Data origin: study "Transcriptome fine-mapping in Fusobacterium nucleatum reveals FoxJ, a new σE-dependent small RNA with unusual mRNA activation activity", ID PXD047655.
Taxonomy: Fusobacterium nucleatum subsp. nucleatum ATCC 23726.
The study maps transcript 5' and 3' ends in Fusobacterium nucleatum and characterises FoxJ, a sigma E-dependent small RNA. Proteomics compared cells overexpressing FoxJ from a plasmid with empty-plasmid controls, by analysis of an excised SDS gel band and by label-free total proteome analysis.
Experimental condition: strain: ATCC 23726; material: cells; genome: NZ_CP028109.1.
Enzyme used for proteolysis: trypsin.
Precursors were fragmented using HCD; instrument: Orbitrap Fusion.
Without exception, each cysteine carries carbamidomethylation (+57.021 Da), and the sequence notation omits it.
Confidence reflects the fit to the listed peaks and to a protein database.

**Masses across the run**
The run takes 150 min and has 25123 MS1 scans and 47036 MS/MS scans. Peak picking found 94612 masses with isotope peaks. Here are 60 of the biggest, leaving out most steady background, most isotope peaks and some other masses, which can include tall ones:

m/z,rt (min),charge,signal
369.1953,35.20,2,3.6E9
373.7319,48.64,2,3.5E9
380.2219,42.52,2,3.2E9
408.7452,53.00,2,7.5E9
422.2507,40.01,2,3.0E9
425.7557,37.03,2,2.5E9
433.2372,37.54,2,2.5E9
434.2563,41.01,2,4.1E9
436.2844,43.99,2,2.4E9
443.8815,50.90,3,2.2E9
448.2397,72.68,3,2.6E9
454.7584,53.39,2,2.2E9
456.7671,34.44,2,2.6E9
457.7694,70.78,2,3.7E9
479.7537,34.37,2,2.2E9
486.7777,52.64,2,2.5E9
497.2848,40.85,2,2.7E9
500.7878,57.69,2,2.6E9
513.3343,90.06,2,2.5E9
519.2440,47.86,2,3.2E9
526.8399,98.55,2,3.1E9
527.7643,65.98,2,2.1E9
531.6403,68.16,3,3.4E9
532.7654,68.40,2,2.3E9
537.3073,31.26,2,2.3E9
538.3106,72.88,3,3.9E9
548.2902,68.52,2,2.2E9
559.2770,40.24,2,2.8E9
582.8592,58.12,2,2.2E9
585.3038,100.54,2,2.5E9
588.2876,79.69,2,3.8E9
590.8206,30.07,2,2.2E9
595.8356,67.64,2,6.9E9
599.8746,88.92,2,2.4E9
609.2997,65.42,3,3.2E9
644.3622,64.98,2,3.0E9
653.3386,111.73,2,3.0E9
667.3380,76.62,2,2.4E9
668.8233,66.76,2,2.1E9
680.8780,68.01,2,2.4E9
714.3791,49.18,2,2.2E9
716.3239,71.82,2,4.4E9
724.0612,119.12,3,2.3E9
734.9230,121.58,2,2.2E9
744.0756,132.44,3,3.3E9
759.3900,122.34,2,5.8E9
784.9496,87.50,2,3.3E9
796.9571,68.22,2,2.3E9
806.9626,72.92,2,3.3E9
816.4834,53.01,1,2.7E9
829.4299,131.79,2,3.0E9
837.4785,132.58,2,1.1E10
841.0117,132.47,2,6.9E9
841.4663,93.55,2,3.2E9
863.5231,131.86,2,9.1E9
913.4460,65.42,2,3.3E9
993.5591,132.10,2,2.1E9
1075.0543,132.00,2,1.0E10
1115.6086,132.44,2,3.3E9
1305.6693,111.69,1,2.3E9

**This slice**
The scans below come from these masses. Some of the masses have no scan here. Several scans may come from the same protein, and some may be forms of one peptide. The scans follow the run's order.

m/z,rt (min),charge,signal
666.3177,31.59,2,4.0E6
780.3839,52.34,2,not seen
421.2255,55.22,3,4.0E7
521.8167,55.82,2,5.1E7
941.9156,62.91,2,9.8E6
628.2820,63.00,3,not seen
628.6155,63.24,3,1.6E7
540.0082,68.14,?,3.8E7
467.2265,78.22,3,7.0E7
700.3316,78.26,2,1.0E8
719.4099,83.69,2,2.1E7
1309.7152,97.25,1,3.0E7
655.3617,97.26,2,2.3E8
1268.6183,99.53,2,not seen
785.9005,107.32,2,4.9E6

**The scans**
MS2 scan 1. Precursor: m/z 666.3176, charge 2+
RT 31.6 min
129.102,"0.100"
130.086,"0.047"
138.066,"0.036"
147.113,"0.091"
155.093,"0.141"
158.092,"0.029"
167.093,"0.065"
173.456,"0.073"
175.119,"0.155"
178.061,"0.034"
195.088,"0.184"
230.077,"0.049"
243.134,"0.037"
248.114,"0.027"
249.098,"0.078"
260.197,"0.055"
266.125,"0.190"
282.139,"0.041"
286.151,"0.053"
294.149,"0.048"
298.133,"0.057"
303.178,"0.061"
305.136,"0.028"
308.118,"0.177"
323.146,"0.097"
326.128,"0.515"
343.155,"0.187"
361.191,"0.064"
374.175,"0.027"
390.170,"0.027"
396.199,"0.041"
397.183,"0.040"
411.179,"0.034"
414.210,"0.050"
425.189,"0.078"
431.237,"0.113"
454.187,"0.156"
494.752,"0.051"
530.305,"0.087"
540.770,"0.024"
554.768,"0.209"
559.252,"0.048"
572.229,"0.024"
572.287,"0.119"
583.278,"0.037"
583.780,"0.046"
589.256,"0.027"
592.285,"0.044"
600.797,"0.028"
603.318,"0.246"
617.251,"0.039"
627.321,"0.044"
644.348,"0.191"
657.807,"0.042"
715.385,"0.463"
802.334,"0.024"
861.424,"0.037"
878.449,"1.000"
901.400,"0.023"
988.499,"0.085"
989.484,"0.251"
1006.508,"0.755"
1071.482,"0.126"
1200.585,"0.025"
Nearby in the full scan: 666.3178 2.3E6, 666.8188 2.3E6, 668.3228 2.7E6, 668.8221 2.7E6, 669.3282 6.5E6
Proposed sequence: MGHQYANVQQR, probability 99%
Peak identities: 175.119 = y1+, 303.178 = y2+, 431.237 = y3+, 530.305 = y4+, 644.348 = y5+, 715.385 = y6+, 878.449 = y7+, 1006.508 = y8+, 572.287 = y9++, 1200.585 = y10+, 600.797 = y10++, 326.128 = b3+, 454.187 = b4+, 617.251 = b5+, 802.334 = b7+, 901.400 = b8+, 158.092 = y1-NH3+, 286.151 = y2-NH3+, 414.210 = y3-NH3+, 627.321 = y5-NH3+, 861.424 = y7-NH3+, 989.484 = y8-NH3+, 592.285 = y10-NH3++, 308.118 = b3-H2O+, 298.133 = a3+, 589.256 = a5+, 657.807 = precursor-NH3++, 167.093 = GH-CO internal, 195.088 = GH internal, 266.125 = HQ internal, 323.146 = GHQ internal

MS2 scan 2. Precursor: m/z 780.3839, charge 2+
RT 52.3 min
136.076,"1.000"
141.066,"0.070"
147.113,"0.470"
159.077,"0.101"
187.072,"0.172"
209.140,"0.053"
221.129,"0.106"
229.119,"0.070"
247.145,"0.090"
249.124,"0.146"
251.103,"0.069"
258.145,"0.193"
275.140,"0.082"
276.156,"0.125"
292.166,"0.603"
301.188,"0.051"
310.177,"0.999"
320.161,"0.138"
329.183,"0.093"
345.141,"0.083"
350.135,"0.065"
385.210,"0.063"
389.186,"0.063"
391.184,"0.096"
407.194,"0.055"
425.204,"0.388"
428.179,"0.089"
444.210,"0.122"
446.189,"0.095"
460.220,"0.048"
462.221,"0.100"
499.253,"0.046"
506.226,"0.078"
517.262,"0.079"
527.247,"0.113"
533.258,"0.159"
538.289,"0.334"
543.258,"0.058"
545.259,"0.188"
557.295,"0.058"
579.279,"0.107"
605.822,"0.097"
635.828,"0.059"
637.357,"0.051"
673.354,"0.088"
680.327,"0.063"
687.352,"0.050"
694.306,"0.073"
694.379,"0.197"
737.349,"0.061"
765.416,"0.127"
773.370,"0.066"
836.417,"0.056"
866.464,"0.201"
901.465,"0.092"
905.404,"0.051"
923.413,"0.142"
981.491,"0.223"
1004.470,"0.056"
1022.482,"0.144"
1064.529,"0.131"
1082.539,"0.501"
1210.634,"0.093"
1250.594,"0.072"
Proposed sequence: GEYKTDTAGVIDYK, probability 50% or GEYKTDTAGVLDYK, probability 50%
These differ only by I and L, which have the same mass.
Peak identities (top candidate): 147.113 = y1+, 310.177 = y2+, 425.204 = y3+, 538.289 = y4+, 637.357 = y5+, 694.379 = y6+, 765.416 = y7+, 866.464 = y8+, 981.491 = y9+, 1082.539 = y10+, 1210.634 = y11+, 605.822 = y11++, 687.352 = y12++, 187.072 = b2+, 350.135 = b3+, 579.279 = b5+, 694.306 = b6+, 923.413 = b9+, 1022.482 = b10+, 1250.594 = b12+, 292.166 = y2-H2O+, 407.194 = y3-H2O+, 1064.529 = y10-H2O+, 533.258 = y10-NH3++, 460.220 = b4-H2O+, 905.404 = b9-H2O+, 1004.470 = b10-H2O+, 159.077 = a2+, 229.119 = ID internal, 329.183 = TAGV internal, 345.141 = DTAG internal, 385.210 = GVID internal, 136.076 = immonium Y

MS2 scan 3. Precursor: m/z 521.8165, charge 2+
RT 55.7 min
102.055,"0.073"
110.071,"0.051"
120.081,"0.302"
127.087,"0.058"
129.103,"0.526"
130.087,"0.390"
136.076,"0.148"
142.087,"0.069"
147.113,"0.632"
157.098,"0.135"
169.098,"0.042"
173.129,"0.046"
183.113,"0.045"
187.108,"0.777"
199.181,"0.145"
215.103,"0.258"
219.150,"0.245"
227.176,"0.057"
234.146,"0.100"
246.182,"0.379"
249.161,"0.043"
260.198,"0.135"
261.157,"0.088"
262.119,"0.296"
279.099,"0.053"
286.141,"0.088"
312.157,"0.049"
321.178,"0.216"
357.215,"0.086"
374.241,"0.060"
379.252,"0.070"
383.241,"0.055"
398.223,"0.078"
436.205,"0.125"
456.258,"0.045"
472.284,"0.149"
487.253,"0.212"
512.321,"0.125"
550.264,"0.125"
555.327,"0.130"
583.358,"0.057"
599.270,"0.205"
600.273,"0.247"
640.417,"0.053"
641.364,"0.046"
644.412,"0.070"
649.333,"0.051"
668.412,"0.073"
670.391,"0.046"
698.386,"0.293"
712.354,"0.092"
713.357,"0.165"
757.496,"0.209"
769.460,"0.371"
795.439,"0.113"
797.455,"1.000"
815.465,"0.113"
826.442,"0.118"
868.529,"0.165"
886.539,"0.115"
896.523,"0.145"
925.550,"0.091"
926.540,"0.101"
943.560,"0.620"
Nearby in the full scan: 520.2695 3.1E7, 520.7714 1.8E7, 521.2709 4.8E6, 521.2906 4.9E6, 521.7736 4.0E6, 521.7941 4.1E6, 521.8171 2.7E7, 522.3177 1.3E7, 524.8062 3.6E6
Proposed sequence: VGEIRLEVK, probability 99%
Peak identities: 147.113 = y1+, 246.182 = y2+, 644.412 = y5+, 757.496 = y6+, 379.252 = y6++, 886.539 = y7+, 943.560 = y8+, 472.284 = y8++, 157.098 = b2+, 286.141 = b3+, 555.327 = b5+, 668.412 = b6+, 797.455 = b7+, 896.523 = b8+, 130.087 = y1-NH3+, 357.215 = y3-H2O+, 868.529 = y7-H2O+, 925.550 = y8-H2O+, 926.540 = y8-NH3+, 129.103 = a2+, 640.417 = a6+, 769.460 = a7+, 456.258 = GEIR internal, 512.321 = EIRL internal, 102.055 = immonium E
Further peaks fit a co-eluting peptide: DVIIYDSSK, 2+, precursor 520.27. Ions: 215.103 = b2+, 234.146 = y2+, 321.178 = y3+, 436.205 = y4+, 599.270 = y5+, 712.354 = y6+

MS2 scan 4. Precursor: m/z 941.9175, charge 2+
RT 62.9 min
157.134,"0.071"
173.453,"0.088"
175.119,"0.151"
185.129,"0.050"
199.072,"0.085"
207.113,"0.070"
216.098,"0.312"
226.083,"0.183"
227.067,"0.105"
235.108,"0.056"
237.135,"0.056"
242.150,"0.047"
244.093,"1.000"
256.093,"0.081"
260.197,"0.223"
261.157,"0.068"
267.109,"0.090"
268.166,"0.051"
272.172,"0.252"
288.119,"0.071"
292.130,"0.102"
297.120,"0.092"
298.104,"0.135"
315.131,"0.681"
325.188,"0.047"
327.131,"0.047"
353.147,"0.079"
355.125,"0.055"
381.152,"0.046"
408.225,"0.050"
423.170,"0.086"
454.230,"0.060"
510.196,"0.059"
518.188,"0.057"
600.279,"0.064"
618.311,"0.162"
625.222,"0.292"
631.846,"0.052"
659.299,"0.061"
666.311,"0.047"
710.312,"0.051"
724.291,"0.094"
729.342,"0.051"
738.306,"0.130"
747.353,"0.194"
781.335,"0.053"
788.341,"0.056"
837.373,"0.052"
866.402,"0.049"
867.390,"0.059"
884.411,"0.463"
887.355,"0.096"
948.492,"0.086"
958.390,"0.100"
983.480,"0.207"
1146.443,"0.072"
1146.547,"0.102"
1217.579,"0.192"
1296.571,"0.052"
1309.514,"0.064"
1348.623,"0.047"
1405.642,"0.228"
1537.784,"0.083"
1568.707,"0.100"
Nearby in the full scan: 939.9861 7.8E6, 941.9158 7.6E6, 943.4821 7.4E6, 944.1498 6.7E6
Proposed sequence: NEAYGMAYVHENEDIK, probability 99%
Peak identities: 260.197 = y2+, 618.311 = y5+, 747.353 = y6+, 884.411 = y7+, 983.480 = y8+, 1146.547 = y9+, 1217.579 = y10+, 1348.623 = y11+, 1405.642 = y12+, 1568.707 = y13+, 244.093 = b2+, 315.131 = b3+, 729.342 = y6-H2O+, 866.402 = y7-H2O+, 867.390 = y7-NH3+, 226.083 = b2-H2O+, 227.067 = b2-NH3+, 297.120 = b3-H2O+, 298.104 = b3-NH3+, 518.188 = b5-NH3+, 216.098 = a2+, 207.113 = AY-CO internal, 235.108 = AY internal, 237.135 = VH internal, 267.109 = HE internal, 292.130 = AYG internal, 381.152 = HEN internal, 423.170 = AYGM internal, 510.196 = HENE internal

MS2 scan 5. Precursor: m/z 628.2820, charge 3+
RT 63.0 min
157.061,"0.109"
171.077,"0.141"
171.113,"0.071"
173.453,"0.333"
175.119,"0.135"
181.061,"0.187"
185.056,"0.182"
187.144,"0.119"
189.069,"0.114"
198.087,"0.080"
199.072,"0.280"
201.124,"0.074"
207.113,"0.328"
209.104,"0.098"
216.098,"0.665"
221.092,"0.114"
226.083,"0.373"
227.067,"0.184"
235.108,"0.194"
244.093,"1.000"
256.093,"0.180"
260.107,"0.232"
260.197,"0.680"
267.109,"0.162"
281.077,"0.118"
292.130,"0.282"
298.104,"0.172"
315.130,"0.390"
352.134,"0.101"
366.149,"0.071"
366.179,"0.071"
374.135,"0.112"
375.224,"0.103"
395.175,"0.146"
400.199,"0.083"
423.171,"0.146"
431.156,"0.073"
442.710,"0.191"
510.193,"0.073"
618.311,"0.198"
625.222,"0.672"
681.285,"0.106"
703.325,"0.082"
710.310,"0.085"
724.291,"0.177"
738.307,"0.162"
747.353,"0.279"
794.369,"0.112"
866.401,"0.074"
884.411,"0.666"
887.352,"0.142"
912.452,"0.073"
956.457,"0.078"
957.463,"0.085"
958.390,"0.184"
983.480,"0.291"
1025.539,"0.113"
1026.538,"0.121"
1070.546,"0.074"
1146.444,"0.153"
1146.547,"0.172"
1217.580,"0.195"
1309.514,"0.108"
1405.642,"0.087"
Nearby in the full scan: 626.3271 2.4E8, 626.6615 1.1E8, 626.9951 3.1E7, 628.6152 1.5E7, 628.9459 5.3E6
The same neutral mass as scan 4, at another charge and at about the same time. The peaks in common include scan 4's y2+, y5+, y6+, y7+, y8+, y9+, y10+ and y12+.
Proposed sequence: NEAYGMAYVHENEDIK, probability 99%
Peak identities: 260.197 = y2+, 375.224 = y3+, 618.311 = y5+, 747.353 = y6+, 884.411 = y7+, 442.710 = y7++, 983.480 = y8+, 1146.547 = y9+, 1217.580 = y10+, 1405.642 = y12+, 703.325 = y12++, 244.093 = b2+, 315.130 = b3+, 866.401 = y7-H2O+, 226.083 = b2-H2O+, 227.067 = b2-NH3+, 298.104 = b3-NH3+, 681.285 = b12-H2O++, 216.098 = a2+, 189.069 = GM internal, 207.113 = AY-CO internal, 221.092 = YG internal, 235.108 = AY internal, 260.107 = GMA internal, 267.109 = HE internal, 292.130 = AYG internal, 352.134 = YGM internal, 366.149 = MAY internal, 366.179 = VHE internal, 400.199 = YVH internal, 423.171 = AYGM internal, 510.193 = HENE internal

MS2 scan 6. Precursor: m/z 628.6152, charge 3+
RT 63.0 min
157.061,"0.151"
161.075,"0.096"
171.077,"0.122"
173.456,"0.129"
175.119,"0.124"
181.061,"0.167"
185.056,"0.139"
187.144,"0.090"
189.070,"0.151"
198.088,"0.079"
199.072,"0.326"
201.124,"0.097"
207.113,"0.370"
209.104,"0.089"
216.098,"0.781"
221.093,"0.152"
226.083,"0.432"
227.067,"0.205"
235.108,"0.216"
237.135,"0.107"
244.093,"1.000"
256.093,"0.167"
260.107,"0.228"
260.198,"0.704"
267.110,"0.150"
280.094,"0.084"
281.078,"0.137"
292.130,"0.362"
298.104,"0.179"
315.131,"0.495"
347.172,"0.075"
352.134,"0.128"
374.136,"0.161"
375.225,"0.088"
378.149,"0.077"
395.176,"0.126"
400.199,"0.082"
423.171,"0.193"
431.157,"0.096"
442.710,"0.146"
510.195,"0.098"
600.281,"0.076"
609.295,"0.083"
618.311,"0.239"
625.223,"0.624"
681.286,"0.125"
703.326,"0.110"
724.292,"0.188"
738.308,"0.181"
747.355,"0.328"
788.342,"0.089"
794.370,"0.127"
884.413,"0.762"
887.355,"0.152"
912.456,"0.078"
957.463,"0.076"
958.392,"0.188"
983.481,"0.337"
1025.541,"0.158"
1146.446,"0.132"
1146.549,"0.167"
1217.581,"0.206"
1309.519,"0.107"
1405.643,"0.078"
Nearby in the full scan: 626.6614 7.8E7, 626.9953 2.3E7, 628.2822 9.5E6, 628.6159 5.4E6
Proposed sequence: NEAYGMAYVHENEDIK selected as M+1, probability 99%
Peak identities: 260.198 = y2+, 375.225 = y3+, 618.311 = y5+, 747.355 = y6+, 884.413 = y7+, 442.710 = y7++, 983.481 = y8+, 1146.549 = y9+, 1217.581 = y10+, 609.295 = y10++, 1405.643 = y12+, 703.326 = y12++, 244.093 = b2+, 315.131 = b3+, 226.083 = b2-H2O+, 227.067 = b2-NH3+, 298.104 = b3-NH3+, 681.286 = b12-H2O++, 216.098 = a2+, 161.075 = GM-CO internal, 189.070 = GM internal, 207.113 = AY-CO internal, 221.093 = YG internal, 235.108 = AY internal, 237.135 = VH internal, 260.107 = GMA internal, 267.110 = HE internal, 292.130 = AYG internal, 352.134 = YGM internal, 400.199 = YVH internal, 423.171 = AYGM internal, 510.195 = HENE internal

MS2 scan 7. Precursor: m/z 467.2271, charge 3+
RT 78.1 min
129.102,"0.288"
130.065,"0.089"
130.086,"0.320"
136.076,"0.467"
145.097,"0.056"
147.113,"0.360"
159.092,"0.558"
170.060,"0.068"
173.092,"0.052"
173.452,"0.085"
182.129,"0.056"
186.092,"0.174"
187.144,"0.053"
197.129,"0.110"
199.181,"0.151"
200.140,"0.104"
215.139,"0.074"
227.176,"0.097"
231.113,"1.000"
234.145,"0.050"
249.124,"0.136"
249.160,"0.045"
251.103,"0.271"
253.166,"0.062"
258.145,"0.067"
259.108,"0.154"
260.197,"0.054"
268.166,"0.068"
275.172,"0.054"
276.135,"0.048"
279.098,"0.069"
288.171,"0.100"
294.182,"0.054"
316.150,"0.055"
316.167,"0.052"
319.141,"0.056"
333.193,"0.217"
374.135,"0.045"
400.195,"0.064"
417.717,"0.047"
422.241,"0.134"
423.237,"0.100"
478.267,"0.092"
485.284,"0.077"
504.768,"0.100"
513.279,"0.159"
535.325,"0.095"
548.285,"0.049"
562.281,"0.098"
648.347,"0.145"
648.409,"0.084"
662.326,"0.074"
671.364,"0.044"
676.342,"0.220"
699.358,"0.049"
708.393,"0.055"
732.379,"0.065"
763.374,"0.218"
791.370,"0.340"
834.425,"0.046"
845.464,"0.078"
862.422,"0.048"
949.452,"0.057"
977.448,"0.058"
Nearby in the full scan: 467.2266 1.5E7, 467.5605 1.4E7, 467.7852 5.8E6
Proposed sequence: EFDYLRNEWK, probability 99%
Peak identities: 147.113 = y1+, 333.193 = y2+, 732.379 = y5+, 845.464 = y6+, 423.237 = y6++, 504.768 = y7++, 562.281 = y8++, 129.102 = y1-H2O+, 130.086 = y1-NH3+, 316.167 = y2-NH3+, 259.108 = b2-H2O+, 374.135 = b3-H2O+, 249.124 = a2+, 400.195 = RNE internal, 513.279 = LRNE internal, 548.285 = DYLR internal, 136.076 = immonium Y, 159.092 = immonium W

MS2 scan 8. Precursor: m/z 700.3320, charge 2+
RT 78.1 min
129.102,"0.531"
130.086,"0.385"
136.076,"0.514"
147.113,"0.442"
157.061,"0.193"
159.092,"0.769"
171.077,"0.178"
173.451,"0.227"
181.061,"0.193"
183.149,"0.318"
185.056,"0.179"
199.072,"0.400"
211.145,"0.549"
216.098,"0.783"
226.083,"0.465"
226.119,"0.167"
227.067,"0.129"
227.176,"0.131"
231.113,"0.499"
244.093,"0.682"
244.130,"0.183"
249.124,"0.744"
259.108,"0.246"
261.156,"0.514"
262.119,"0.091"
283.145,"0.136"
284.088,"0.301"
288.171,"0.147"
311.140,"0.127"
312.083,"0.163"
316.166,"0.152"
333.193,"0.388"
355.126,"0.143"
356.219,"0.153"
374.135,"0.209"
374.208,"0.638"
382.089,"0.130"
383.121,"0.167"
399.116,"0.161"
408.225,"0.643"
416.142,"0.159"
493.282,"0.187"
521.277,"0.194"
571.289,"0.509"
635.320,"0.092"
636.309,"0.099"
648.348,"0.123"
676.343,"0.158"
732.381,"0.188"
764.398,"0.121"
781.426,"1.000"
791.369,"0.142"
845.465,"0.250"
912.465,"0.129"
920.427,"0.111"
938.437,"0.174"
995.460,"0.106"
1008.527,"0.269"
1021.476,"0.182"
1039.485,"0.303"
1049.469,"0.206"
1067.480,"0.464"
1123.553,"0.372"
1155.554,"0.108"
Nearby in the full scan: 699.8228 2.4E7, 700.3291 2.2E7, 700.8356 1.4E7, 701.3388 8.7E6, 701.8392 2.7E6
The same neutral mass as scan 7, in a different charge state and at about the same time. Recurring here: that scan's y1+, y2+, y5+ and y6+.
Proposed sequence: EFDYLRNEWK, probability 90%
Peak identities: 147.113 = y1+, 333.193 = y2+, 732.381 = y5+, 845.465 = y6+, 1008.527 = y7+, 1123.553 = y8+, 938.437 = b7+, 1067.480 = b8+, 129.102 = y1-H2O+, 130.086 = y1-NH3+, 316.166 = y2-NH3+, 259.108 = b2-H2O+, 374.135 = b3-H2O+, 920.427 = b7-H2O+, 1049.469 = b8-H2O+, 249.124 = a2+, 1039.485 = a8+, 136.076 = immonium Y, 159.092 = immonium W
Further peaks fit a co-eluting peptide: NEGDAMPLYFNK, 2+, precursor 699.82. Ions: 244.093 = b2+, 261.156 = y2+, 408.225 = y3+, 416.142 = b4+, 571.289 = y4+, 781.426 = y6+, 912.465 = y7+, 1155.554 = y10+

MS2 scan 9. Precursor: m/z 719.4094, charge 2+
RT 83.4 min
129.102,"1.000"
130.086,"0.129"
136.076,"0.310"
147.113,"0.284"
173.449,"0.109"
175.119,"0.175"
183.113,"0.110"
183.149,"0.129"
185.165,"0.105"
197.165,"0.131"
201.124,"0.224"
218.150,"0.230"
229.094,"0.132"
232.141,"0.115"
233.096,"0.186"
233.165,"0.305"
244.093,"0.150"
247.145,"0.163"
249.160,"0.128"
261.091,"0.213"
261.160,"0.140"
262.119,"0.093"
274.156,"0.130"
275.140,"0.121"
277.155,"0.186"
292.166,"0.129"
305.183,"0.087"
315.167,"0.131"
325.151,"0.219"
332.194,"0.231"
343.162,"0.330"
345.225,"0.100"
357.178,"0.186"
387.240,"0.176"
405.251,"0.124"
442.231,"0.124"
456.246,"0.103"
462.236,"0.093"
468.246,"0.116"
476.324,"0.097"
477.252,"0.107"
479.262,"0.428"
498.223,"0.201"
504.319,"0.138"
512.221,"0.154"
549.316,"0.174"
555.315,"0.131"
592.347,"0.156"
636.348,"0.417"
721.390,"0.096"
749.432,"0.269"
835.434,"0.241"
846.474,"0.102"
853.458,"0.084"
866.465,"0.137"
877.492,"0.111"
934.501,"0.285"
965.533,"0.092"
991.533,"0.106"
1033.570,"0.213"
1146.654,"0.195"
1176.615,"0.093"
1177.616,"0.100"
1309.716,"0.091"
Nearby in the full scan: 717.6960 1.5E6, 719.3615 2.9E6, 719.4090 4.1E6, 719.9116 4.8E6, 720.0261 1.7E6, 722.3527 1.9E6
Proposed sequence: KYLVVNEIFNAK, probability 99%
Peak identities: 147.113 = y1+, 218.150 = y2+, 332.194 = y3+, 479.262 = y4+, 592.347 = y5+, 721.390 = y6+, 835.434 = y7+, 934.501 = y8+, 1033.570 = y9+, 1146.654 = y10+, 1309.716 = y11+, 292.166 = b2+, 405.251 = b3+, 504.319 = b4+, 846.474 = b7+, 129.102 = y1-H2O+, 130.086 = y1-NH3+, 201.124 = y2-NH3+, 315.167 = y3-NH3+, 462.236 = y4-NH3+, 274.156 = b2-H2O+, 275.140 = b2-NH3+, 387.240 = b3-H2O+, 476.324 = a4+, 325.151 = VNE-H2O internal, 343.162 = VNE internal, 357.178 = NEI internal, 442.231 = VVNE internal, 456.246 = VNEI internal, 136.076 = immonium Y
Further peaks fit a co-eluting peptide: MEANNQLSGFLGR, 2+, precursor 718.85. Ions: 175.119 = y1+, 232.141 = y2+, 261.091 = b2+, 345.225 = y3+, 549.316 = y5+, 636.348 = y6+, 749.432 = y7+, 877.492 = y8+, 991.533 = y9+, 1176.615 = y11+

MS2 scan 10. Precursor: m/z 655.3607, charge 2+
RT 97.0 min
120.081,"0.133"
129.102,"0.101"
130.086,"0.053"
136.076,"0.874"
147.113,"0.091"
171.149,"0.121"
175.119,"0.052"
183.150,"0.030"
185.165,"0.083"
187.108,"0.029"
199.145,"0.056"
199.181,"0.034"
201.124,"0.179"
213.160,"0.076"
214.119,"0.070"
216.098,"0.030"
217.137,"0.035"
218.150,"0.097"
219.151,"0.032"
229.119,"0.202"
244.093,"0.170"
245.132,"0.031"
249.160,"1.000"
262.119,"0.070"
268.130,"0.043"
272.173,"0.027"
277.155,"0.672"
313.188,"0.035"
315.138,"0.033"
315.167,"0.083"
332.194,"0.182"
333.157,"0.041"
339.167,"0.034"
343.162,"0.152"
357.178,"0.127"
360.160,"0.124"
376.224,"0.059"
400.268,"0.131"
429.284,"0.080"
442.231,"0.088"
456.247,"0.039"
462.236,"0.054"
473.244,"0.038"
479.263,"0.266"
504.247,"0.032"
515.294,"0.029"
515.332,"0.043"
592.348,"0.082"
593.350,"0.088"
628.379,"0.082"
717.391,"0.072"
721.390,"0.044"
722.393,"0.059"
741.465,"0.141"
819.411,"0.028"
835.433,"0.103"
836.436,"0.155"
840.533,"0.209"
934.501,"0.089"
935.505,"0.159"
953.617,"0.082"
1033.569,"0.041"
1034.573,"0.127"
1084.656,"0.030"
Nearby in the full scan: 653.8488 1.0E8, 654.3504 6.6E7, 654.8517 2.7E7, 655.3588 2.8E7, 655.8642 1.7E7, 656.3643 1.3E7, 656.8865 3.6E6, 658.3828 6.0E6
Compared with scan 9, this peptide measures about 128.10 Da lighter. Shared peaks include scan 9's y2+, y3+, y4+, y5+, y6+, y7+, y8+ and y9+. Moved by the same mass: scan 9's b3+ to 277.155 (b2+ here), b4+ to 376.224 (b3+ here).
Proposed sequence: YLVVNEIFNAK, probability 99%
Peak identities: 147.113 = y1+, 218.150 = y2+, 332.194 = y3+, 479.263 = y4+, 592.348 = y5+, 721.390 = y6+, 835.433 = y7+, 934.501 = y8+, 1033.569 = y9+, 277.155 = b2+, 376.224 = b3+, 129.102 = y1-H2O+, 130.086 = y1-NH3+, 201.124 = y2-NH3+, 315.167 = y3-NH3+, 462.236 = y4-NH3+, 249.160 = a2+, 171.149 = VV-CO internal, 185.165 = LV-CO internal, 199.145 = VV internal, 213.160 = LV internal, 214.119 = VN internal, 216.098 = NE-CO internal, 244.093 = NE internal, 262.119 = FN internal, 313.188 = VVN internal, 333.157 = FNA internal, 339.167 = NEI-H2O internal, 343.162 = VNE internal, 357.178 = NEI internal, 442.231 = VVNE internal, 456.247 = VNEI internal, 504.247 = NEIF internal, 120.081 = immonium F, 136.076 = immonium Y

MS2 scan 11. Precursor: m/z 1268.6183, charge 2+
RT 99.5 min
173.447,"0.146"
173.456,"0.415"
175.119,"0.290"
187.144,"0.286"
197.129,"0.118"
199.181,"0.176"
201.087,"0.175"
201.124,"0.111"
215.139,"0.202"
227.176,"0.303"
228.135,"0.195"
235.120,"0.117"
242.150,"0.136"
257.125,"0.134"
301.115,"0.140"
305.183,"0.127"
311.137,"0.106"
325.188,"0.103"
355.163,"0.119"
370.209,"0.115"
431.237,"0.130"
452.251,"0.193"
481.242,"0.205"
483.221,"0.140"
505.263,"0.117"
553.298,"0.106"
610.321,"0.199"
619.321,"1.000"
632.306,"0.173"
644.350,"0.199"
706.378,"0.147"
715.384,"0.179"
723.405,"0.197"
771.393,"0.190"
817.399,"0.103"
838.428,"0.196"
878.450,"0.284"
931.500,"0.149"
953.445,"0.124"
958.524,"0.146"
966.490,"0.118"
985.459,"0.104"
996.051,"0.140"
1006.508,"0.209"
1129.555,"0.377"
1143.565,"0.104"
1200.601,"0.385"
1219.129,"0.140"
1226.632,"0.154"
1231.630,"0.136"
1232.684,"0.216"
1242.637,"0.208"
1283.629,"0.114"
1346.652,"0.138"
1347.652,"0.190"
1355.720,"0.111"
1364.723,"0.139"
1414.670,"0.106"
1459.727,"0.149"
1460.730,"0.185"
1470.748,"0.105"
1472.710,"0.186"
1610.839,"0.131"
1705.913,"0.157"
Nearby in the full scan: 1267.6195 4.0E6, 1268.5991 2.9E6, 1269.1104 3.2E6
Proposed sequence: ILLQQAFDEM[+15.9949]MGHQYANVQQR, probability 50% or ILLQQAFDEMM[+15.9949]GHQYANVQQR, probability 40%
Localization is not certain.
Peak identities (top candidate): 175.119 = y1+, 431.237 = y3+, 644.350 = y5+, 715.384 = y6+, 878.450 = y7+, 1006.508 = y8+, 1143.565 = y9+, 227.176 = b2+, 1414.670 = y12-CH4SO+, 199.181 = a2+

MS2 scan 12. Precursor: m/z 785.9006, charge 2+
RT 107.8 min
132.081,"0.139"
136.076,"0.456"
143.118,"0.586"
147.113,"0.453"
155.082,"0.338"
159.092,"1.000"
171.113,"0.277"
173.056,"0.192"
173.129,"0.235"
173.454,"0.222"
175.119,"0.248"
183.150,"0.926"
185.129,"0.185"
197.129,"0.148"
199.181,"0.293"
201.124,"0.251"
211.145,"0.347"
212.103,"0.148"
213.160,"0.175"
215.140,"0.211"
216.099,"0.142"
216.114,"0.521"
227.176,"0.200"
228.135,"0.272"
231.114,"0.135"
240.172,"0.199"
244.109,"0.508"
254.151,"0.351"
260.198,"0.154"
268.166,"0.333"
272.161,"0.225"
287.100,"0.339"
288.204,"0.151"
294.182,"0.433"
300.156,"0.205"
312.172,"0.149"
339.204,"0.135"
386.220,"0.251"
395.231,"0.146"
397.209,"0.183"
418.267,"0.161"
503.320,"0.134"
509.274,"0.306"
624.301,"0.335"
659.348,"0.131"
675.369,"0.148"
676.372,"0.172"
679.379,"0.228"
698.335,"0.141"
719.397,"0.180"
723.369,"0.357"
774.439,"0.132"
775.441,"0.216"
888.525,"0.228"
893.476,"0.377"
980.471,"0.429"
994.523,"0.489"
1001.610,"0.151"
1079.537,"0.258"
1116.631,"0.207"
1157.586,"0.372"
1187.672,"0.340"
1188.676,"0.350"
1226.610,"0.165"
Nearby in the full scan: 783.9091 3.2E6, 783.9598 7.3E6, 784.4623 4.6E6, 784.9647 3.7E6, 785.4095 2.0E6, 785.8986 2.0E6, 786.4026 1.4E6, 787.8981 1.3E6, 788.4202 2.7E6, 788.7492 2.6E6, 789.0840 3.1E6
Proposed sequence: GIGWYTGIVDNTFK, probability 99%
Peak identities: 147.113 = y1+, 294.182 = y2+, 395.231 = y3+, 509.274 = y4+, 624.301 = y5+, 723.369 = y6+, 893.476 = y8+, 994.523 = y9+, 1157.586 = y10+, 171.113 = b2+, 228.135 = b3+, 143.118 = a2+, 254.151 = TGI-H2O internal, 272.161 = TGI internal, 136.076 = immonium Y, 159.092 = immonium W

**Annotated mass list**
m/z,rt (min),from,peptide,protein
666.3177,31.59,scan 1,MGHQYANVQQR,Autotransporter beta-domain protein (D5RDJ8)
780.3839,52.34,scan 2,GEYKTDTAGVIDYK (I or L uncertain),Autotransporter beta-domain protein (D5RDJ8)
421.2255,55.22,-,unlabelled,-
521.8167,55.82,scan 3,VGEIRLEVK,Autotransporter beta-domain protein (D5RDJ8)
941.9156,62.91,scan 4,NEAYGMAYVHENEDIK,Autotransporter beta-domain protein (D5RDJ8)
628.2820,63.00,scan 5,NEAYGMAYVHENEDIK,Autotransporter beta-domain protein (D5RDJ8)
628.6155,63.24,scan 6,NEAYGMAYVHENEDIK selected as M+1,Autotransporter beta-domain protein (D5RDJ8)
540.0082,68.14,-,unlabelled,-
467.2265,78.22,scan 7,EFDYLRNEWK,Autotransporter beta-domain protein (D5RDJ8)
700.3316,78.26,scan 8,EFDYLRNEWK,Autotransporter beta-domain protein (D5RDJ8)
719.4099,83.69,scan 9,KYLVVNEIFNAK,Autotransporter beta-domain protein (D5RDJ8)
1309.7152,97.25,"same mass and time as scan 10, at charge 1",YLVVNEIFNAK,Autotransporter beta-domain protein (D5RDJ8)
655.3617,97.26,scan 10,YLVVNEIFNAK,Autotransporter beta-domain protein (D5RDJ8)
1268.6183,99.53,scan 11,ILLQQAFDEM[+15.9949]MGHQYANVQQR (site uncertain),Autotransporter beta-domain protein (D5RDJ8)
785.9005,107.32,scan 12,GIGWYTGIVDNTFK,Autotransporter beta-domain protein (D5RDJ8)

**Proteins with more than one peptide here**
- Scans 1, 2, 3, 4, 5, 6, 7, 8, 9, 10, 11 and 12: 9 peptides of Autotransporter beta-domain protein (HMPREF0397_1283, D5RDJ8). These scans cover residues 2043-2063, 2074-2083, 2099-2128, 2132-2145, 2193-2204 and 2250-2258 of its 2368 residues.